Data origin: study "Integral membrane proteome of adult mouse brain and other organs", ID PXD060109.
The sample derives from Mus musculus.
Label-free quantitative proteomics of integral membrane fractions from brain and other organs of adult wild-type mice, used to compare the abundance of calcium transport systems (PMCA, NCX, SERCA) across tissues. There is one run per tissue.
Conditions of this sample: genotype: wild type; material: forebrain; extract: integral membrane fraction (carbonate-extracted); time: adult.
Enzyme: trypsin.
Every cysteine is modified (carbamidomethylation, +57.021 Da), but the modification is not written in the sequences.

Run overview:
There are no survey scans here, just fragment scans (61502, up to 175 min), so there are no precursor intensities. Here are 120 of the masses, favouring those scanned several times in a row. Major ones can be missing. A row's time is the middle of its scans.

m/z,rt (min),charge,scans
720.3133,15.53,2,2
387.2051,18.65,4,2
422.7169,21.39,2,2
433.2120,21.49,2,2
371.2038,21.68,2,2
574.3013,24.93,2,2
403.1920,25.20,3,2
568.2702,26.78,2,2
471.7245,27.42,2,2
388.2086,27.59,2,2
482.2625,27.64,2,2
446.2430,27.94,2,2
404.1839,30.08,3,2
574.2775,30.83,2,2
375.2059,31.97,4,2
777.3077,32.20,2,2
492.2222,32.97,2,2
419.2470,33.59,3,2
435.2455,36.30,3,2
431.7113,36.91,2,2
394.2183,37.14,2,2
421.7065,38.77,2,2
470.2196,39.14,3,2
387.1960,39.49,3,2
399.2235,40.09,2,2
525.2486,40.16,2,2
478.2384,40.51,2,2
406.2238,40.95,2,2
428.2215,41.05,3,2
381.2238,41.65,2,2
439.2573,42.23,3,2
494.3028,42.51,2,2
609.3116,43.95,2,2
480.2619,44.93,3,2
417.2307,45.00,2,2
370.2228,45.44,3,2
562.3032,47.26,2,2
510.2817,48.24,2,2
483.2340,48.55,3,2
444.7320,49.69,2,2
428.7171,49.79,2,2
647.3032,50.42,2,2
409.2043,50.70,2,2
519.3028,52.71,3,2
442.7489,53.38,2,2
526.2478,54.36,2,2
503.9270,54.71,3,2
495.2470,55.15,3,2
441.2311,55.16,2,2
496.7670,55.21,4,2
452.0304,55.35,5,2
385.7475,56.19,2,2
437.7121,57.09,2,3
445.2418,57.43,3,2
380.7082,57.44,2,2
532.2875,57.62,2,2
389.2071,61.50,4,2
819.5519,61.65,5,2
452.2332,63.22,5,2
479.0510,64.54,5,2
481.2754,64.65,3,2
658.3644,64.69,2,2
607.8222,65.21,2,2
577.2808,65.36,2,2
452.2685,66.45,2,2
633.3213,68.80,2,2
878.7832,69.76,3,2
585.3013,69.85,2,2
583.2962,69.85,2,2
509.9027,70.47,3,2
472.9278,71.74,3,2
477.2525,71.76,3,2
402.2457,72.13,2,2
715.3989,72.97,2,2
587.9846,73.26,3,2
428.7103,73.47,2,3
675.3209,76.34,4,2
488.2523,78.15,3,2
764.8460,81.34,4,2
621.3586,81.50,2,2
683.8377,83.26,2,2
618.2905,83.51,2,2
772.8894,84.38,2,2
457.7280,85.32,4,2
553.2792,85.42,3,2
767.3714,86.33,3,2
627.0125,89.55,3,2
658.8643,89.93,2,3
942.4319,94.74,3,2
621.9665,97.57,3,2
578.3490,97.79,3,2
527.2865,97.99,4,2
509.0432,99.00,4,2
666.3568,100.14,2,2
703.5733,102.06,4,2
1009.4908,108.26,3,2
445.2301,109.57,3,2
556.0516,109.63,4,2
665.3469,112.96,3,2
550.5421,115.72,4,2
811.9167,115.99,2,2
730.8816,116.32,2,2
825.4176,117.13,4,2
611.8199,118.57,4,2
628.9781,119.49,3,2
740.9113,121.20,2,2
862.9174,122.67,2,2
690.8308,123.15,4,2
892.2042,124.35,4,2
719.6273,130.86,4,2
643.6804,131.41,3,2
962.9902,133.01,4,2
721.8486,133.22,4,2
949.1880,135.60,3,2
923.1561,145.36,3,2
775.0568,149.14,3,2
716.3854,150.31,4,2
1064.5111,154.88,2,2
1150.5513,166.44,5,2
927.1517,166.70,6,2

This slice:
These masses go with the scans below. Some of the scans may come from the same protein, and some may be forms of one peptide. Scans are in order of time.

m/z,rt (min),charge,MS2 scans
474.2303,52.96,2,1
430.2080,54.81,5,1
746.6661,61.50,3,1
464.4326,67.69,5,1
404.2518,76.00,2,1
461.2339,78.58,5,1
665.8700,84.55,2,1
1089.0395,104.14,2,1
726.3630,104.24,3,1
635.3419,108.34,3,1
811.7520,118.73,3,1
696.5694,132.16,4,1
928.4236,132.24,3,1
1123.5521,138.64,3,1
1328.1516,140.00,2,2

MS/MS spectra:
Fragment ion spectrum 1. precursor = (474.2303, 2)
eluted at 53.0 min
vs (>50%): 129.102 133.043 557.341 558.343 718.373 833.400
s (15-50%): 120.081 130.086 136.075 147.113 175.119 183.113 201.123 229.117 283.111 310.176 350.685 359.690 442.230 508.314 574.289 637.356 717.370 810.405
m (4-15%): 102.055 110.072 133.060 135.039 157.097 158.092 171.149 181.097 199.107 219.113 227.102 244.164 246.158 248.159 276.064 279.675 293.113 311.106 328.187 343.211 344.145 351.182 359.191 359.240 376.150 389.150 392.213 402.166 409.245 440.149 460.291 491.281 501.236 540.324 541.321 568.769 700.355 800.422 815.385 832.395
Likeliest peptide: M(ox)YEVVYK
P(correct): 99%
Labelled peaks: {"102.055": "immonium E", "129.102": "y1-H2O", "130.086": "y1-NH3", "136.075": "immonium Y", "147.113": "y1", "283.111": "a2", "310.176": "y2", "311.106": "b2", "328.187": "EVV internal", "376.150": "b3-CH4SO", "409.245": "y3", "440.149": "b3", "442.230": "precursor-CH4SO^2", "491.281": "y4-NH3", "508.314": "y4", "574.289": "b5-CH4SO", "637.356": "y5", "800.422": "y6"}

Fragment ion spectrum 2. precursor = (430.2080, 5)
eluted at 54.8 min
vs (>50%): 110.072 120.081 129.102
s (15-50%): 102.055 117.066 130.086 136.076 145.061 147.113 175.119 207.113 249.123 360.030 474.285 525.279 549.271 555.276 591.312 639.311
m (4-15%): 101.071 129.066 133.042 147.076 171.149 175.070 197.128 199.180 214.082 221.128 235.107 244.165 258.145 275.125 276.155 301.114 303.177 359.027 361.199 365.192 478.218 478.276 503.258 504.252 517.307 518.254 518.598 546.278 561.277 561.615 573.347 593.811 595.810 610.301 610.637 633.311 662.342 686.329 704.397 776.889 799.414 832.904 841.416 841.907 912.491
Likeliest peptide: SGSSFETQHHHLLHCLEK
P(correct): 99%
Labelled peaks: {"101.071": "immonium Q", "102.055": "immonium E", "110.072": "immonium H", "117.066": "a2", "120.081": "immonium F", "129.102": "y1-H2O", "130.086": "y1-NH3", "133.042": "immonium C(cam)", "145.061": "b2", "147.076": "SS-CO internal", "147.113": "y1", "175.070": "SS internal", "207.113": "SF-CO internal", "214.082": "b3-H2O", "235.107": "SF internal", "258.145": "y2-H2O", "275.125": "HH internal", "276.155": "y2", "301.114": "b4-H2O", "525.279": "y8^2", "549.271": "y4", "561.277": "y13^3", "561.615": "y13^3 isotope", "593.811": "y9^2", "610.301": "y14^3", "610.637": "y14^3 isotope", "639.311": "y15^3", "662.342": "y10^2", "686.329": "y5", "776.889": "y12^2", "799.414": "y6", "832.904": "y13-NH3^2", "841.416": "y13^2", "912.491": "y7"}

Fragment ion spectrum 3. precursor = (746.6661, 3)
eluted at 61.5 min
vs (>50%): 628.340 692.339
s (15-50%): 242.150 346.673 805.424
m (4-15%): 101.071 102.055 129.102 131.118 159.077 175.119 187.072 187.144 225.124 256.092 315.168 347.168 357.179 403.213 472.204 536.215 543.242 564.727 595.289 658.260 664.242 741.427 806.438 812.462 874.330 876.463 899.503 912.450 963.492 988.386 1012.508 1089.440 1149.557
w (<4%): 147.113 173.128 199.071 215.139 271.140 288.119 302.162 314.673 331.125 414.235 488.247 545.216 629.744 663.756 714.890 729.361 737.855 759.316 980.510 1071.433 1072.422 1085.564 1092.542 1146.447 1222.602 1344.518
Likeliest peptide: LQDDADTDNTGESALPTM(ox)TAR
P(correct): 99%
Labelled peaks: {"101.071": "immonium Q", "102.055": "immonium E", "159.077": "TG internal", "175.119": "y1", "187.072": "DA internal", "225.124": "b2-NH3", "242.150": "b2", "288.119": "ADT internal", "314.673": "y6-CH4SO^2", "331.125": "TDN internal", "346.673": "y6^2", "357.179": "b3", "403.213": "y7^2", "472.204": "b4", "543.242": "b5", "595.289": "y5", "628.340": "y6-CH4SO", "692.339": "y6", "741.427": "y7-CH4SO", "759.316": "b7", "805.424": "y7", "812.462": "y8-CH4SO", "876.463": "y8", "963.492": "y9", "988.386": "b9", "1071.433": "b10-H2O", "1085.564": "y11-CH4SO", "1089.440": "b10", "1092.542": "y10", "1146.447": "b11", "1149.557": "y11", "1344.518": "b13-H2O"}

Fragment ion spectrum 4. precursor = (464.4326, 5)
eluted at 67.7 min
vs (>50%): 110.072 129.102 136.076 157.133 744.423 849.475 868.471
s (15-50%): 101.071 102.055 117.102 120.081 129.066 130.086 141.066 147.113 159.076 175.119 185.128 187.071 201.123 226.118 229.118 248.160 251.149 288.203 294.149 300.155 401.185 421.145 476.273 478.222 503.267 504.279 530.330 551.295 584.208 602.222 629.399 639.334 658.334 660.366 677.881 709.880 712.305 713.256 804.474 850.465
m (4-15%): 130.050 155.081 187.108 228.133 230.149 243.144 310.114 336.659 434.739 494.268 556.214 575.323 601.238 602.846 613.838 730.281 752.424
Likeliest peptide: VQGHDYEAGGSVIHPLNLHM(ox)K
P(correct): 90%
Labelled peaks: {"101.071": "immonium Q", "102.055": "immonium E", "110.072": "immonium H", "129.102": "y1-H2O", "130.086": "y1-NH3", "136.076": "immonium Y", "147.113": "y1", "228.133": "b2", "230.149": "y2-CH4SO", "294.149": "y2", "310.114": "GHD internal", "434.739": "y7^2", "503.267": "y8^2", "551.295": "y9-NH3^2", "658.334": "y5", "677.881": "y13-CH4SO^2", "709.880": "y13^2", "804.474": "y7-CH4SO", "868.471": "y7"}
Another precursor seems to contribute: ADLNKPLYIDTK/3 at m/z 464.26, with b2 187.071, y2 248.160, b3 300.155, y4 476.273, y5 639.334, b7 752.424, y7 849.475

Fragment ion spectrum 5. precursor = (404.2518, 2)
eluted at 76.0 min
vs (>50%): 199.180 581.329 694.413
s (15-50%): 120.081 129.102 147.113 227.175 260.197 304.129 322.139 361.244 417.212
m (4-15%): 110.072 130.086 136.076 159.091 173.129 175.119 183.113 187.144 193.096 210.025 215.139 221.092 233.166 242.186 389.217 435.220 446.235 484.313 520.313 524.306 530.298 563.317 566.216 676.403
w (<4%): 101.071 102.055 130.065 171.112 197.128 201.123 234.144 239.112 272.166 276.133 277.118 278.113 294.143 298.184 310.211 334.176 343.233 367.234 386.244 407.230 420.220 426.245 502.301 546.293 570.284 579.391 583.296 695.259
Likeliest peptide: ILGYTLK
P(correct): 99%
Labelled peaks: {"129.102": "y1-H2O", "130.086": "y1-NH3", "136.076": "immonium Y", "147.113": "y1", "171.112": "LG internal", "187.144": "TL-CO internal", "193.096": "GY-CO internal", "197.128": "TL-H2O internal", "199.180": "a2", "215.139": "TL internal", "221.092": "GY internal", "227.175": "b2", "242.186": "y2-H2O", "260.197": "y2", "304.129": "GYT-H2O internal", "322.139": "GYT internal", "334.176": "LGY internal", "343.233": "y3-H2O", "361.244": "y3", "524.306": "y4", "530.298": "b5-H2O", "563.317": "y5-H2O", "581.329": "y5", "676.403": "y6-H2O", "694.413": "y6"}

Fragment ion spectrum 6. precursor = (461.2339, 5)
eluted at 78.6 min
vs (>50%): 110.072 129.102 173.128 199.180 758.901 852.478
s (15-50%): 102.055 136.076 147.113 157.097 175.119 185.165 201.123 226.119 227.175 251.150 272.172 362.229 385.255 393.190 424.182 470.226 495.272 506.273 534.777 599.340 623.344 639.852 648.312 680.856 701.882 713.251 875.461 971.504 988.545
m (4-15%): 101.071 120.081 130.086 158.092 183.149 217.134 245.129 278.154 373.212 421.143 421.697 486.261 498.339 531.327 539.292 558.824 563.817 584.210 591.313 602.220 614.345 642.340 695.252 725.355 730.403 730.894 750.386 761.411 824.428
Against scan 4, the neutral mass is about 15.99 Da lighter. The peaks in common include that scan's y1. Shifted by that mass, divided by the ion's charge: scan 4's y2 to 278.154, y5 to 642.340, y7 to 852.478, y8^2 to 495.272, y13^2 to 701.882.
Likeliest peptide: VQGHDYEAGGSVIHPLNLHMK
P(correct): 90%
Labelled peaks: {"101.071": "immonium Q", "102.055": "immonium E", "110.072": "immonium H", "129.102": "y1-H2O", "130.086": "y1-NH3", "136.076": "immonium Y", "147.113": "y1", "278.154": "y2", "495.272": "y8^2", "642.340": "y5", "648.312": "b13-H2O^2", "701.882": "y13^2", "852.478": "y7"}
Another precursor seems to contribute: LLVGVDEKLNTEDIKR/4 at m/z 461.26, with y1 175.119, b2 227.175, y4 531.327, y6 761.411, y7 875.461, y8 988.545

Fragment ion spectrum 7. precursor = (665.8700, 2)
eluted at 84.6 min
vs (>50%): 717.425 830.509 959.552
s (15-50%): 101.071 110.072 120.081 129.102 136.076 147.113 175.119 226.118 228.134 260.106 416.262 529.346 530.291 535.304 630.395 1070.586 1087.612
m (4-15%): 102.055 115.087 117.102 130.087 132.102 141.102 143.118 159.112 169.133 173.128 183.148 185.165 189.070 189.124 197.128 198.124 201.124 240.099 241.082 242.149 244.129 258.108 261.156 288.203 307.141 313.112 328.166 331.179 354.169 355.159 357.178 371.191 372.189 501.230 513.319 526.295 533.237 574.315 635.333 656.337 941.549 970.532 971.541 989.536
Likeliest peptide: GSVQELSTIQIR
P(correct): 99%
Labelled peaks: {"101.071": "immonium Q", "102.055": "immonium E", "173.128": "LS-CO internal", "175.119": "y1", "201.124": "LS internal", "226.118": "b3-H2O", "228.134": "VQ internal", "240.099": "QE-H2O internal", "242.149": "IQ internal", "244.129": "b3", "258.108": "QE internal", "288.203": "y2", "355.159": "b4-NH3", "357.178": "VQE internal", "371.191": "QEL internal", "372.189": "b4", "416.262": "y3", "501.230": "b5", "529.346": "y4", "535.304": "y9-H2O^2", "630.395": "y5", "717.425": "y6", "830.509": "y7", "941.549": "y8-H2O", "959.552": "y8", "1070.586": "y9-NH3", "1087.612": "y9"}

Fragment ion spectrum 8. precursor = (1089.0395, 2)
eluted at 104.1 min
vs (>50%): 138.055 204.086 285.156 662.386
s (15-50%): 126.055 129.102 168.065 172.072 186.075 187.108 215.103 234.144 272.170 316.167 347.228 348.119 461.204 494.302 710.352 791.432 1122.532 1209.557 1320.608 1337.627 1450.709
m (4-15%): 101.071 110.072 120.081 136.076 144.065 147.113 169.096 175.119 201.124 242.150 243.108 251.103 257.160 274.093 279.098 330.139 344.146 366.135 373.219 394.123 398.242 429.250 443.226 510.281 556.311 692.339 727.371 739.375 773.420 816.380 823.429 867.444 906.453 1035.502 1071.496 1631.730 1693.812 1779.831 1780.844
Likeliest peptide: NGLLSNQLQSSEDEPAFISK
P(correct): 99%
Labelled peaks: {"101.071": "immonium Q", "120.081": "immonium F", "129.102": "y1-H2O", "147.113": "y1", "169.096": "PA internal", "172.072": "b2", "201.124": "LS internal", "234.144": "y2", "242.150": "QL internal", "243.108": "NQ internal", "257.160": "a3", "285.156": "b3", "316.167": "PAF internal", "330.139": "SNQ internal", "347.228": "y3", "398.242": "b4", "429.250": "PAFI internal", "443.226": "LSNQ internal", "494.302": "y4", "662.386": "y6", "710.352": "b7-NH3", "727.371": "b7", "773.420": "y7-H2O", "791.432": "y7", "823.429": "b8-NH3", "906.453": "y8", "1035.502": "y9", "1122.532": "y10", "1209.557": "y11", "1320.608": "y12-NH3", "1337.627": "y12", "1450.709": "y13", "1779.831": "y16", "1780.844": "y16 isotope"}

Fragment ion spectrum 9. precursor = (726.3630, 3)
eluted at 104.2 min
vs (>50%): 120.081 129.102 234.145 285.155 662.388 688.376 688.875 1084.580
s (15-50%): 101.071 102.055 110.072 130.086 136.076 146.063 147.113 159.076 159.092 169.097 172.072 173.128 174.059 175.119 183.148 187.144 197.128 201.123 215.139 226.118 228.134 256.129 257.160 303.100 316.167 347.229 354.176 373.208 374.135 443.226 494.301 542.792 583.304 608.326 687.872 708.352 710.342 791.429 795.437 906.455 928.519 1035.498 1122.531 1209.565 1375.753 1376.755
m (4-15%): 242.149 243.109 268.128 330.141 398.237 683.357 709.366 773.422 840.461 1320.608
The same neutral mass as scan 8, at another charge and at about the same time. Shared peaks include that scan's y3, y4, y6, y7, y8, y9, y10 and y11.
Likeliest peptide: NGLLSNQLQSSEDEPAFISK
P(correct): 99%
Labelled peaks: {"101.071": "immonium Q", "102.055": "immonium E", "120.081": "immonium F", "129.102": "y1-H2O", "130.086": "y1-NH3", "147.113": "y1", "172.072": "b2", "234.145": "y2", "257.160": "a3", "268.128": "b3-NH3", "285.155": "b3", "316.167": "PAF internal", "330.141": "SNQ internal", "347.229": "y3", "398.237": "b4", "443.226": "LSNQ internal", "494.301": "y4", "662.388": "y6", "709.366": "b7-H2O", "710.342": "b7-NH3", "773.422": "y7-H2O", "791.429": "y7", "840.461": "b8", "906.455": "y8", "1035.498": "y9", "1122.531": "y10", "1209.565": "y11"}

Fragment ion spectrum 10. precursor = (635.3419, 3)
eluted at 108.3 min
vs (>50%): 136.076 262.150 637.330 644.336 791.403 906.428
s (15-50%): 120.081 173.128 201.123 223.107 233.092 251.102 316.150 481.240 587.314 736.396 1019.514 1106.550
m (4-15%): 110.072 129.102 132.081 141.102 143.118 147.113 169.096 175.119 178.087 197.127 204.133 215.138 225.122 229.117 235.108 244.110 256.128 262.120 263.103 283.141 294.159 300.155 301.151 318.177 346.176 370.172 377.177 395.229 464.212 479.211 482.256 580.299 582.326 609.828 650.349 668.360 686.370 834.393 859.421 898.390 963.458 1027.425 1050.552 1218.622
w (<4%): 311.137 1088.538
Likeliest peptide: ELGLSSVPASGGLVGVYNGK
P(correct): 99%
Labelled peaks: {"129.102": "y1-H2O", "136.076": "immonium Y", "147.113": "y1", "204.133": "y2", "215.138": "a2", "225.122": "b2-H2O", "256.128": "PAS internal", "300.155": "b3", "301.151": "y3-NH3", "318.177": "y3", "370.172": "PASGG internal", "395.229": "b4-H2O", "464.212": "y4-NH3", "481.240": "y4", "482.256": "b5-H2O", "580.299": "y5", "609.828": "y13^2", "637.330": "y6", "650.349": "y14-H2O^2", "668.360": "b7-H2O", "686.370": "b7", "736.396": "y7", "1050.552": "y11"}

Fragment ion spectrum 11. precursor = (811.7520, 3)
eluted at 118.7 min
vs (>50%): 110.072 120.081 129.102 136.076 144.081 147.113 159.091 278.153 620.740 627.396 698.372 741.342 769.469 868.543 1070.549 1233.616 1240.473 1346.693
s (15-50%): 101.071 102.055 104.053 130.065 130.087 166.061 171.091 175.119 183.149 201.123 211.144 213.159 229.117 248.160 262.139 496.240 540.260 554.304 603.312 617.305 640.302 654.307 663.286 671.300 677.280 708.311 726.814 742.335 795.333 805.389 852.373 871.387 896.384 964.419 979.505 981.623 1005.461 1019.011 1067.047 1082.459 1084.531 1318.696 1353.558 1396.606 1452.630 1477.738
Likeliest peptide: TGSETHSDFYDIVLVAAPLNRK
P(correct): 90%
Labelled peaks: {"102.055": "immonium E", "110.072": "immonium H", "120.081": "immonium F", "129.102": "y1-H2O", "130.087": "y1-NH3", "136.076": "immonium Y", "147.113": "y1", "620.740": "b11^2", "627.396": "y5", "677.280": "b12^2", "726.814": "b13^2", "769.469": "y7", "868.543": "y8", "981.623": "y9", "1240.473": "b11", "1353.558": "b12", "1452.630": "b13"}

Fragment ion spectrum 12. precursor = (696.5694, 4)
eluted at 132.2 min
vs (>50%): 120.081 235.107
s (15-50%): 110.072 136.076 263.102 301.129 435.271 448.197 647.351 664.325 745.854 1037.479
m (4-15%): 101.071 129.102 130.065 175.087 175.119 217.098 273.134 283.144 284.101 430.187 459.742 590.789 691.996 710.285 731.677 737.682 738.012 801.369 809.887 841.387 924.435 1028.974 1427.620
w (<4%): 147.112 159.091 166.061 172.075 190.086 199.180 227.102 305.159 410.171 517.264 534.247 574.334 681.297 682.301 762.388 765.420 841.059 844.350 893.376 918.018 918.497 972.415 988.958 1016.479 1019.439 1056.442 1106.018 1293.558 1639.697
Likeliest peptide: DFFYHPETQQYFFDRDPDIFR
P(correct): 99%
Labelled peaks: {"101.071": "immonium Q", "110.072": "immonium H", "120.081": "immonium F", "136.076": "immonium Y", "175.119": "y1", "227.102": "PE internal", "235.107": "a2", "263.102": "b2", "273.134": "YH-CO internal", "301.129": "YH internal", "305.159": "y2-NH3", "410.171": "b3", "435.271": "y3", "448.197": "FYH internal", "459.742": "y7^2", "517.264": "y8^2", "590.789": "y9^2", "647.351": "y5", "664.325": "y10^2", "682.301": "a5", "691.996": "y16^3", "710.285": "b5", "737.682": "y17^3", "738.012": "y17^3 isotope", "745.854": "y11^2", "762.388": "y6", "801.369": "y12-NH3^2", "809.887": "y12^2", "841.059": "y19^3", "841.387": "y19^3 isotope", "924.435": "y14^2", "988.958": "y15^2", "1016.479": "y8-NH3", "1019.439": "b8-H2O", "1028.974": "y16-NH3^2", "1037.479": "y16^2", "1106.018": "y17^2", "1293.558": "b10"}

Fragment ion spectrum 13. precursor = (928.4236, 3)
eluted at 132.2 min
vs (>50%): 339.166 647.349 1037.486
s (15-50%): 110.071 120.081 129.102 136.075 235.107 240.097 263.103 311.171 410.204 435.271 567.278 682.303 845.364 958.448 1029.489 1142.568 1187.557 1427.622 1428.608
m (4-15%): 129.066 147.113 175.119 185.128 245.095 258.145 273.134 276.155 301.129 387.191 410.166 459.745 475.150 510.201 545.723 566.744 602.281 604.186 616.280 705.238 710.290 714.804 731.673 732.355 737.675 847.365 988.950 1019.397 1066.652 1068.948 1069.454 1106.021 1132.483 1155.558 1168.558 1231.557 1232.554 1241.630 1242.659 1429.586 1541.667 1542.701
Same neutral mass as scan 12, at another charge and at about the same time. The peaks in common include that scan's b5, y1, y3, y5, y7^2, y15^2, y16^2 and y17^2.
Likeliest peptide: DFFYHPETQQYFFDRDPDIFR
P(correct): 99%
Labelled peaks: {"110.071": "immonium H", "120.081": "immonium F", "136.075": "immonium Y", "175.119": "y1", "235.107": "a2", "245.095": "b2-H2O", "263.103": "b2", "410.166": "b3", "435.271": "y3", "459.745": "y7^2", "647.349": "y5", "682.303": "a5", "710.290": "b5", "988.950": "y15^2", "1037.486": "y16^2", "1068.948": "b16^2", "1069.454": "b16^2 isotope", "1106.021": "y17^2", "1187.557": "y18^2", "1231.557": "b19^2"}

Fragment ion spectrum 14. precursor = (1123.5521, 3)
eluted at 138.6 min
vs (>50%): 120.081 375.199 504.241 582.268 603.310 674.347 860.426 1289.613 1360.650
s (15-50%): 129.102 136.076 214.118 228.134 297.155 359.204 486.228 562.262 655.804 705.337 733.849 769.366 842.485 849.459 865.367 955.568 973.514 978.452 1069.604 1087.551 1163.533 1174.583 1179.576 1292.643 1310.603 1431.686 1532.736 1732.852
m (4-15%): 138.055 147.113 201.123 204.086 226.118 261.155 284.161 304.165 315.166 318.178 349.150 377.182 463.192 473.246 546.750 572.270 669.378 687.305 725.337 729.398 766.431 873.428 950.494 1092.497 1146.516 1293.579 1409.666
Likeliest peptide: VNYGQSTDINAFVGAVSLTAADSNLWAVEGGNK
P(correct): 99%
Labelled peaks: {"120.081": "immonium F", "129.102": "y1-H2O", "136.076": "immonium Y", "147.113": "y1", "201.123": "SL internal", "214.118": "b2", "228.134": "IN internal", "261.155": "y2", "297.155": "SNL-H2O internal", "304.165": "FVG internal", "315.166": "SNL internal", "318.178": "y3", "349.150": "YGQ internal", "375.199": "y4", "377.182": "b3", "463.192": "NYGQ internal", "486.228": "y5-H2O", "504.241": "y5", "562.262": "b5", "603.310": "y6", "674.347": "y7", "860.426": "y8", "865.367": "b8", "973.514": "y9", "978.452": "b9", "1087.551": "y10", "1092.497": "b10", "1146.516": "b11-NH3", "1163.533": "b11", "1174.583": "y11", "1289.613": "y12", "1293.579": "b12-NH3", "1310.603": "b12", "1360.650": "y13", "1409.666": "b13", "1431.686": "y14", "1532.736": "y15", "1732.852": "y17"}

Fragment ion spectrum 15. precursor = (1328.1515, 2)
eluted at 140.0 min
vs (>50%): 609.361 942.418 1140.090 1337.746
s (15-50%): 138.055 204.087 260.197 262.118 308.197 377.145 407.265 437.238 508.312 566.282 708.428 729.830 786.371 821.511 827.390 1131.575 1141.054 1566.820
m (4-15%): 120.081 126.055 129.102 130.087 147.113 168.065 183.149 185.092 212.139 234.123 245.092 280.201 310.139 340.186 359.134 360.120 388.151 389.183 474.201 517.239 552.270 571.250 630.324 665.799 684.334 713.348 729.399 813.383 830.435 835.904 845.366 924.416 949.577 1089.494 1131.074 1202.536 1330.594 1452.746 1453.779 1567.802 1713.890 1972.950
Likeliest peptide: NFDPPIEEFNDPYQQLVTTFIK
P(correct): 99%
Labelled peaks: {"120.081": "immonium F", "129.102": "y1-H2O", "130.087": "y1-NH3", "147.113": "y1", "234.123": "a2", "245.092": "b2-NH3", "260.197": "y2", "262.118": "b2", "308.197": "PPI internal", "310.139": "DPP internal", "340.186": "PIE internal", "359.134": "b3-H2O", "360.120": "b3-NH3", "377.145": "b3", "389.183": "PYQ internal", "407.265": "y3", "437.238": "PPIE internal", "474.201": "b4", "508.312": "y4", "517.239": "PYQQ internal", "566.282": "PPIEE internal", "571.250": "b5", "609.361": "y5", "630.324": "PYQQL internal", "684.334": "b6", "708.428": "y6", "713.348": "PPIEEF internal", "813.383": "b7", "821.511": "y7", "924.416": "b8-H2O", "942.418": "b8", "949.577": "y8", "1089.494": "b9", "1131.074": "y19-H2O^2", "1131.575": "y19-NH3^2", "1140.090": "y19^2", "1337.746": "y11", "1566.820": "y13", "1713.890": "y14"}

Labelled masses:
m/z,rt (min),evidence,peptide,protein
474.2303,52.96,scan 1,M(ox)YEVVYK,Pcyox1
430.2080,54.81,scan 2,SGSSFETQHHHLLHCLEK,Kcnd2
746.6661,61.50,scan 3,LQDDADTDNTGESALPTM(ox)TAR,Kcnd2
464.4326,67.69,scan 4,VQGHDYEAGGSVIHPLNLHM(ox)K,Pcyox1
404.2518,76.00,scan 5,ILGYTLK,Kcnd2 (or a close relative)
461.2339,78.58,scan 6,VQGHDYEAGGSVIHPLNLHMK,Pcyox1
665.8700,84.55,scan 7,GSVQELSTIQIR,Kcnd2
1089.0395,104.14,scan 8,NGLLSNQLQSSEDEPAFISK,Kcnd2
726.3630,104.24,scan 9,NGLLSNQLQSSEDEPAFISK,Kcnd2
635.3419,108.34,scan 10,ELGLSSVPASGGLVGVYNGK,Pcyox1
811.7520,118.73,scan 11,TGSETHSDFYDIVLVAAPLNRK,Pcyox1
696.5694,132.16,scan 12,DFFYHPETQQYFFDRDPDIFR,Kcnd2
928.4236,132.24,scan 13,DFFYHPETQQYFFDRDPDIFR,Kcnd2
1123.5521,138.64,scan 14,VNYGQSTDINAFVGAVSLTAADSNLWAVEGGNK,Pcyox1
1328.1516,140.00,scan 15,NFDPPIEEFNDPYQQLVTTFIK,Pcyox1

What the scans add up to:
- Scans 1, 4, 6, 10, 11, 14 and 15: 6 peptides of Prenylcysteine oxidase 1 (Pcyox1, Q9CQF9). These scans cover residues 80-100, 105-124, 223-255, 292-320 and 328-349 of its 505 residues.
- Scans 2, 3, 5, 7, 8, 9, 12 and 13: 6 peptides of A-type voltage-gated potassium channel KCND2 (Kcnd2, Q9Z0V2). These scans cover residues 73-93, 148-168, 312-318, 450-487 and 551-562 of its 630 residues. 1 of the peptides could also come from a close relative.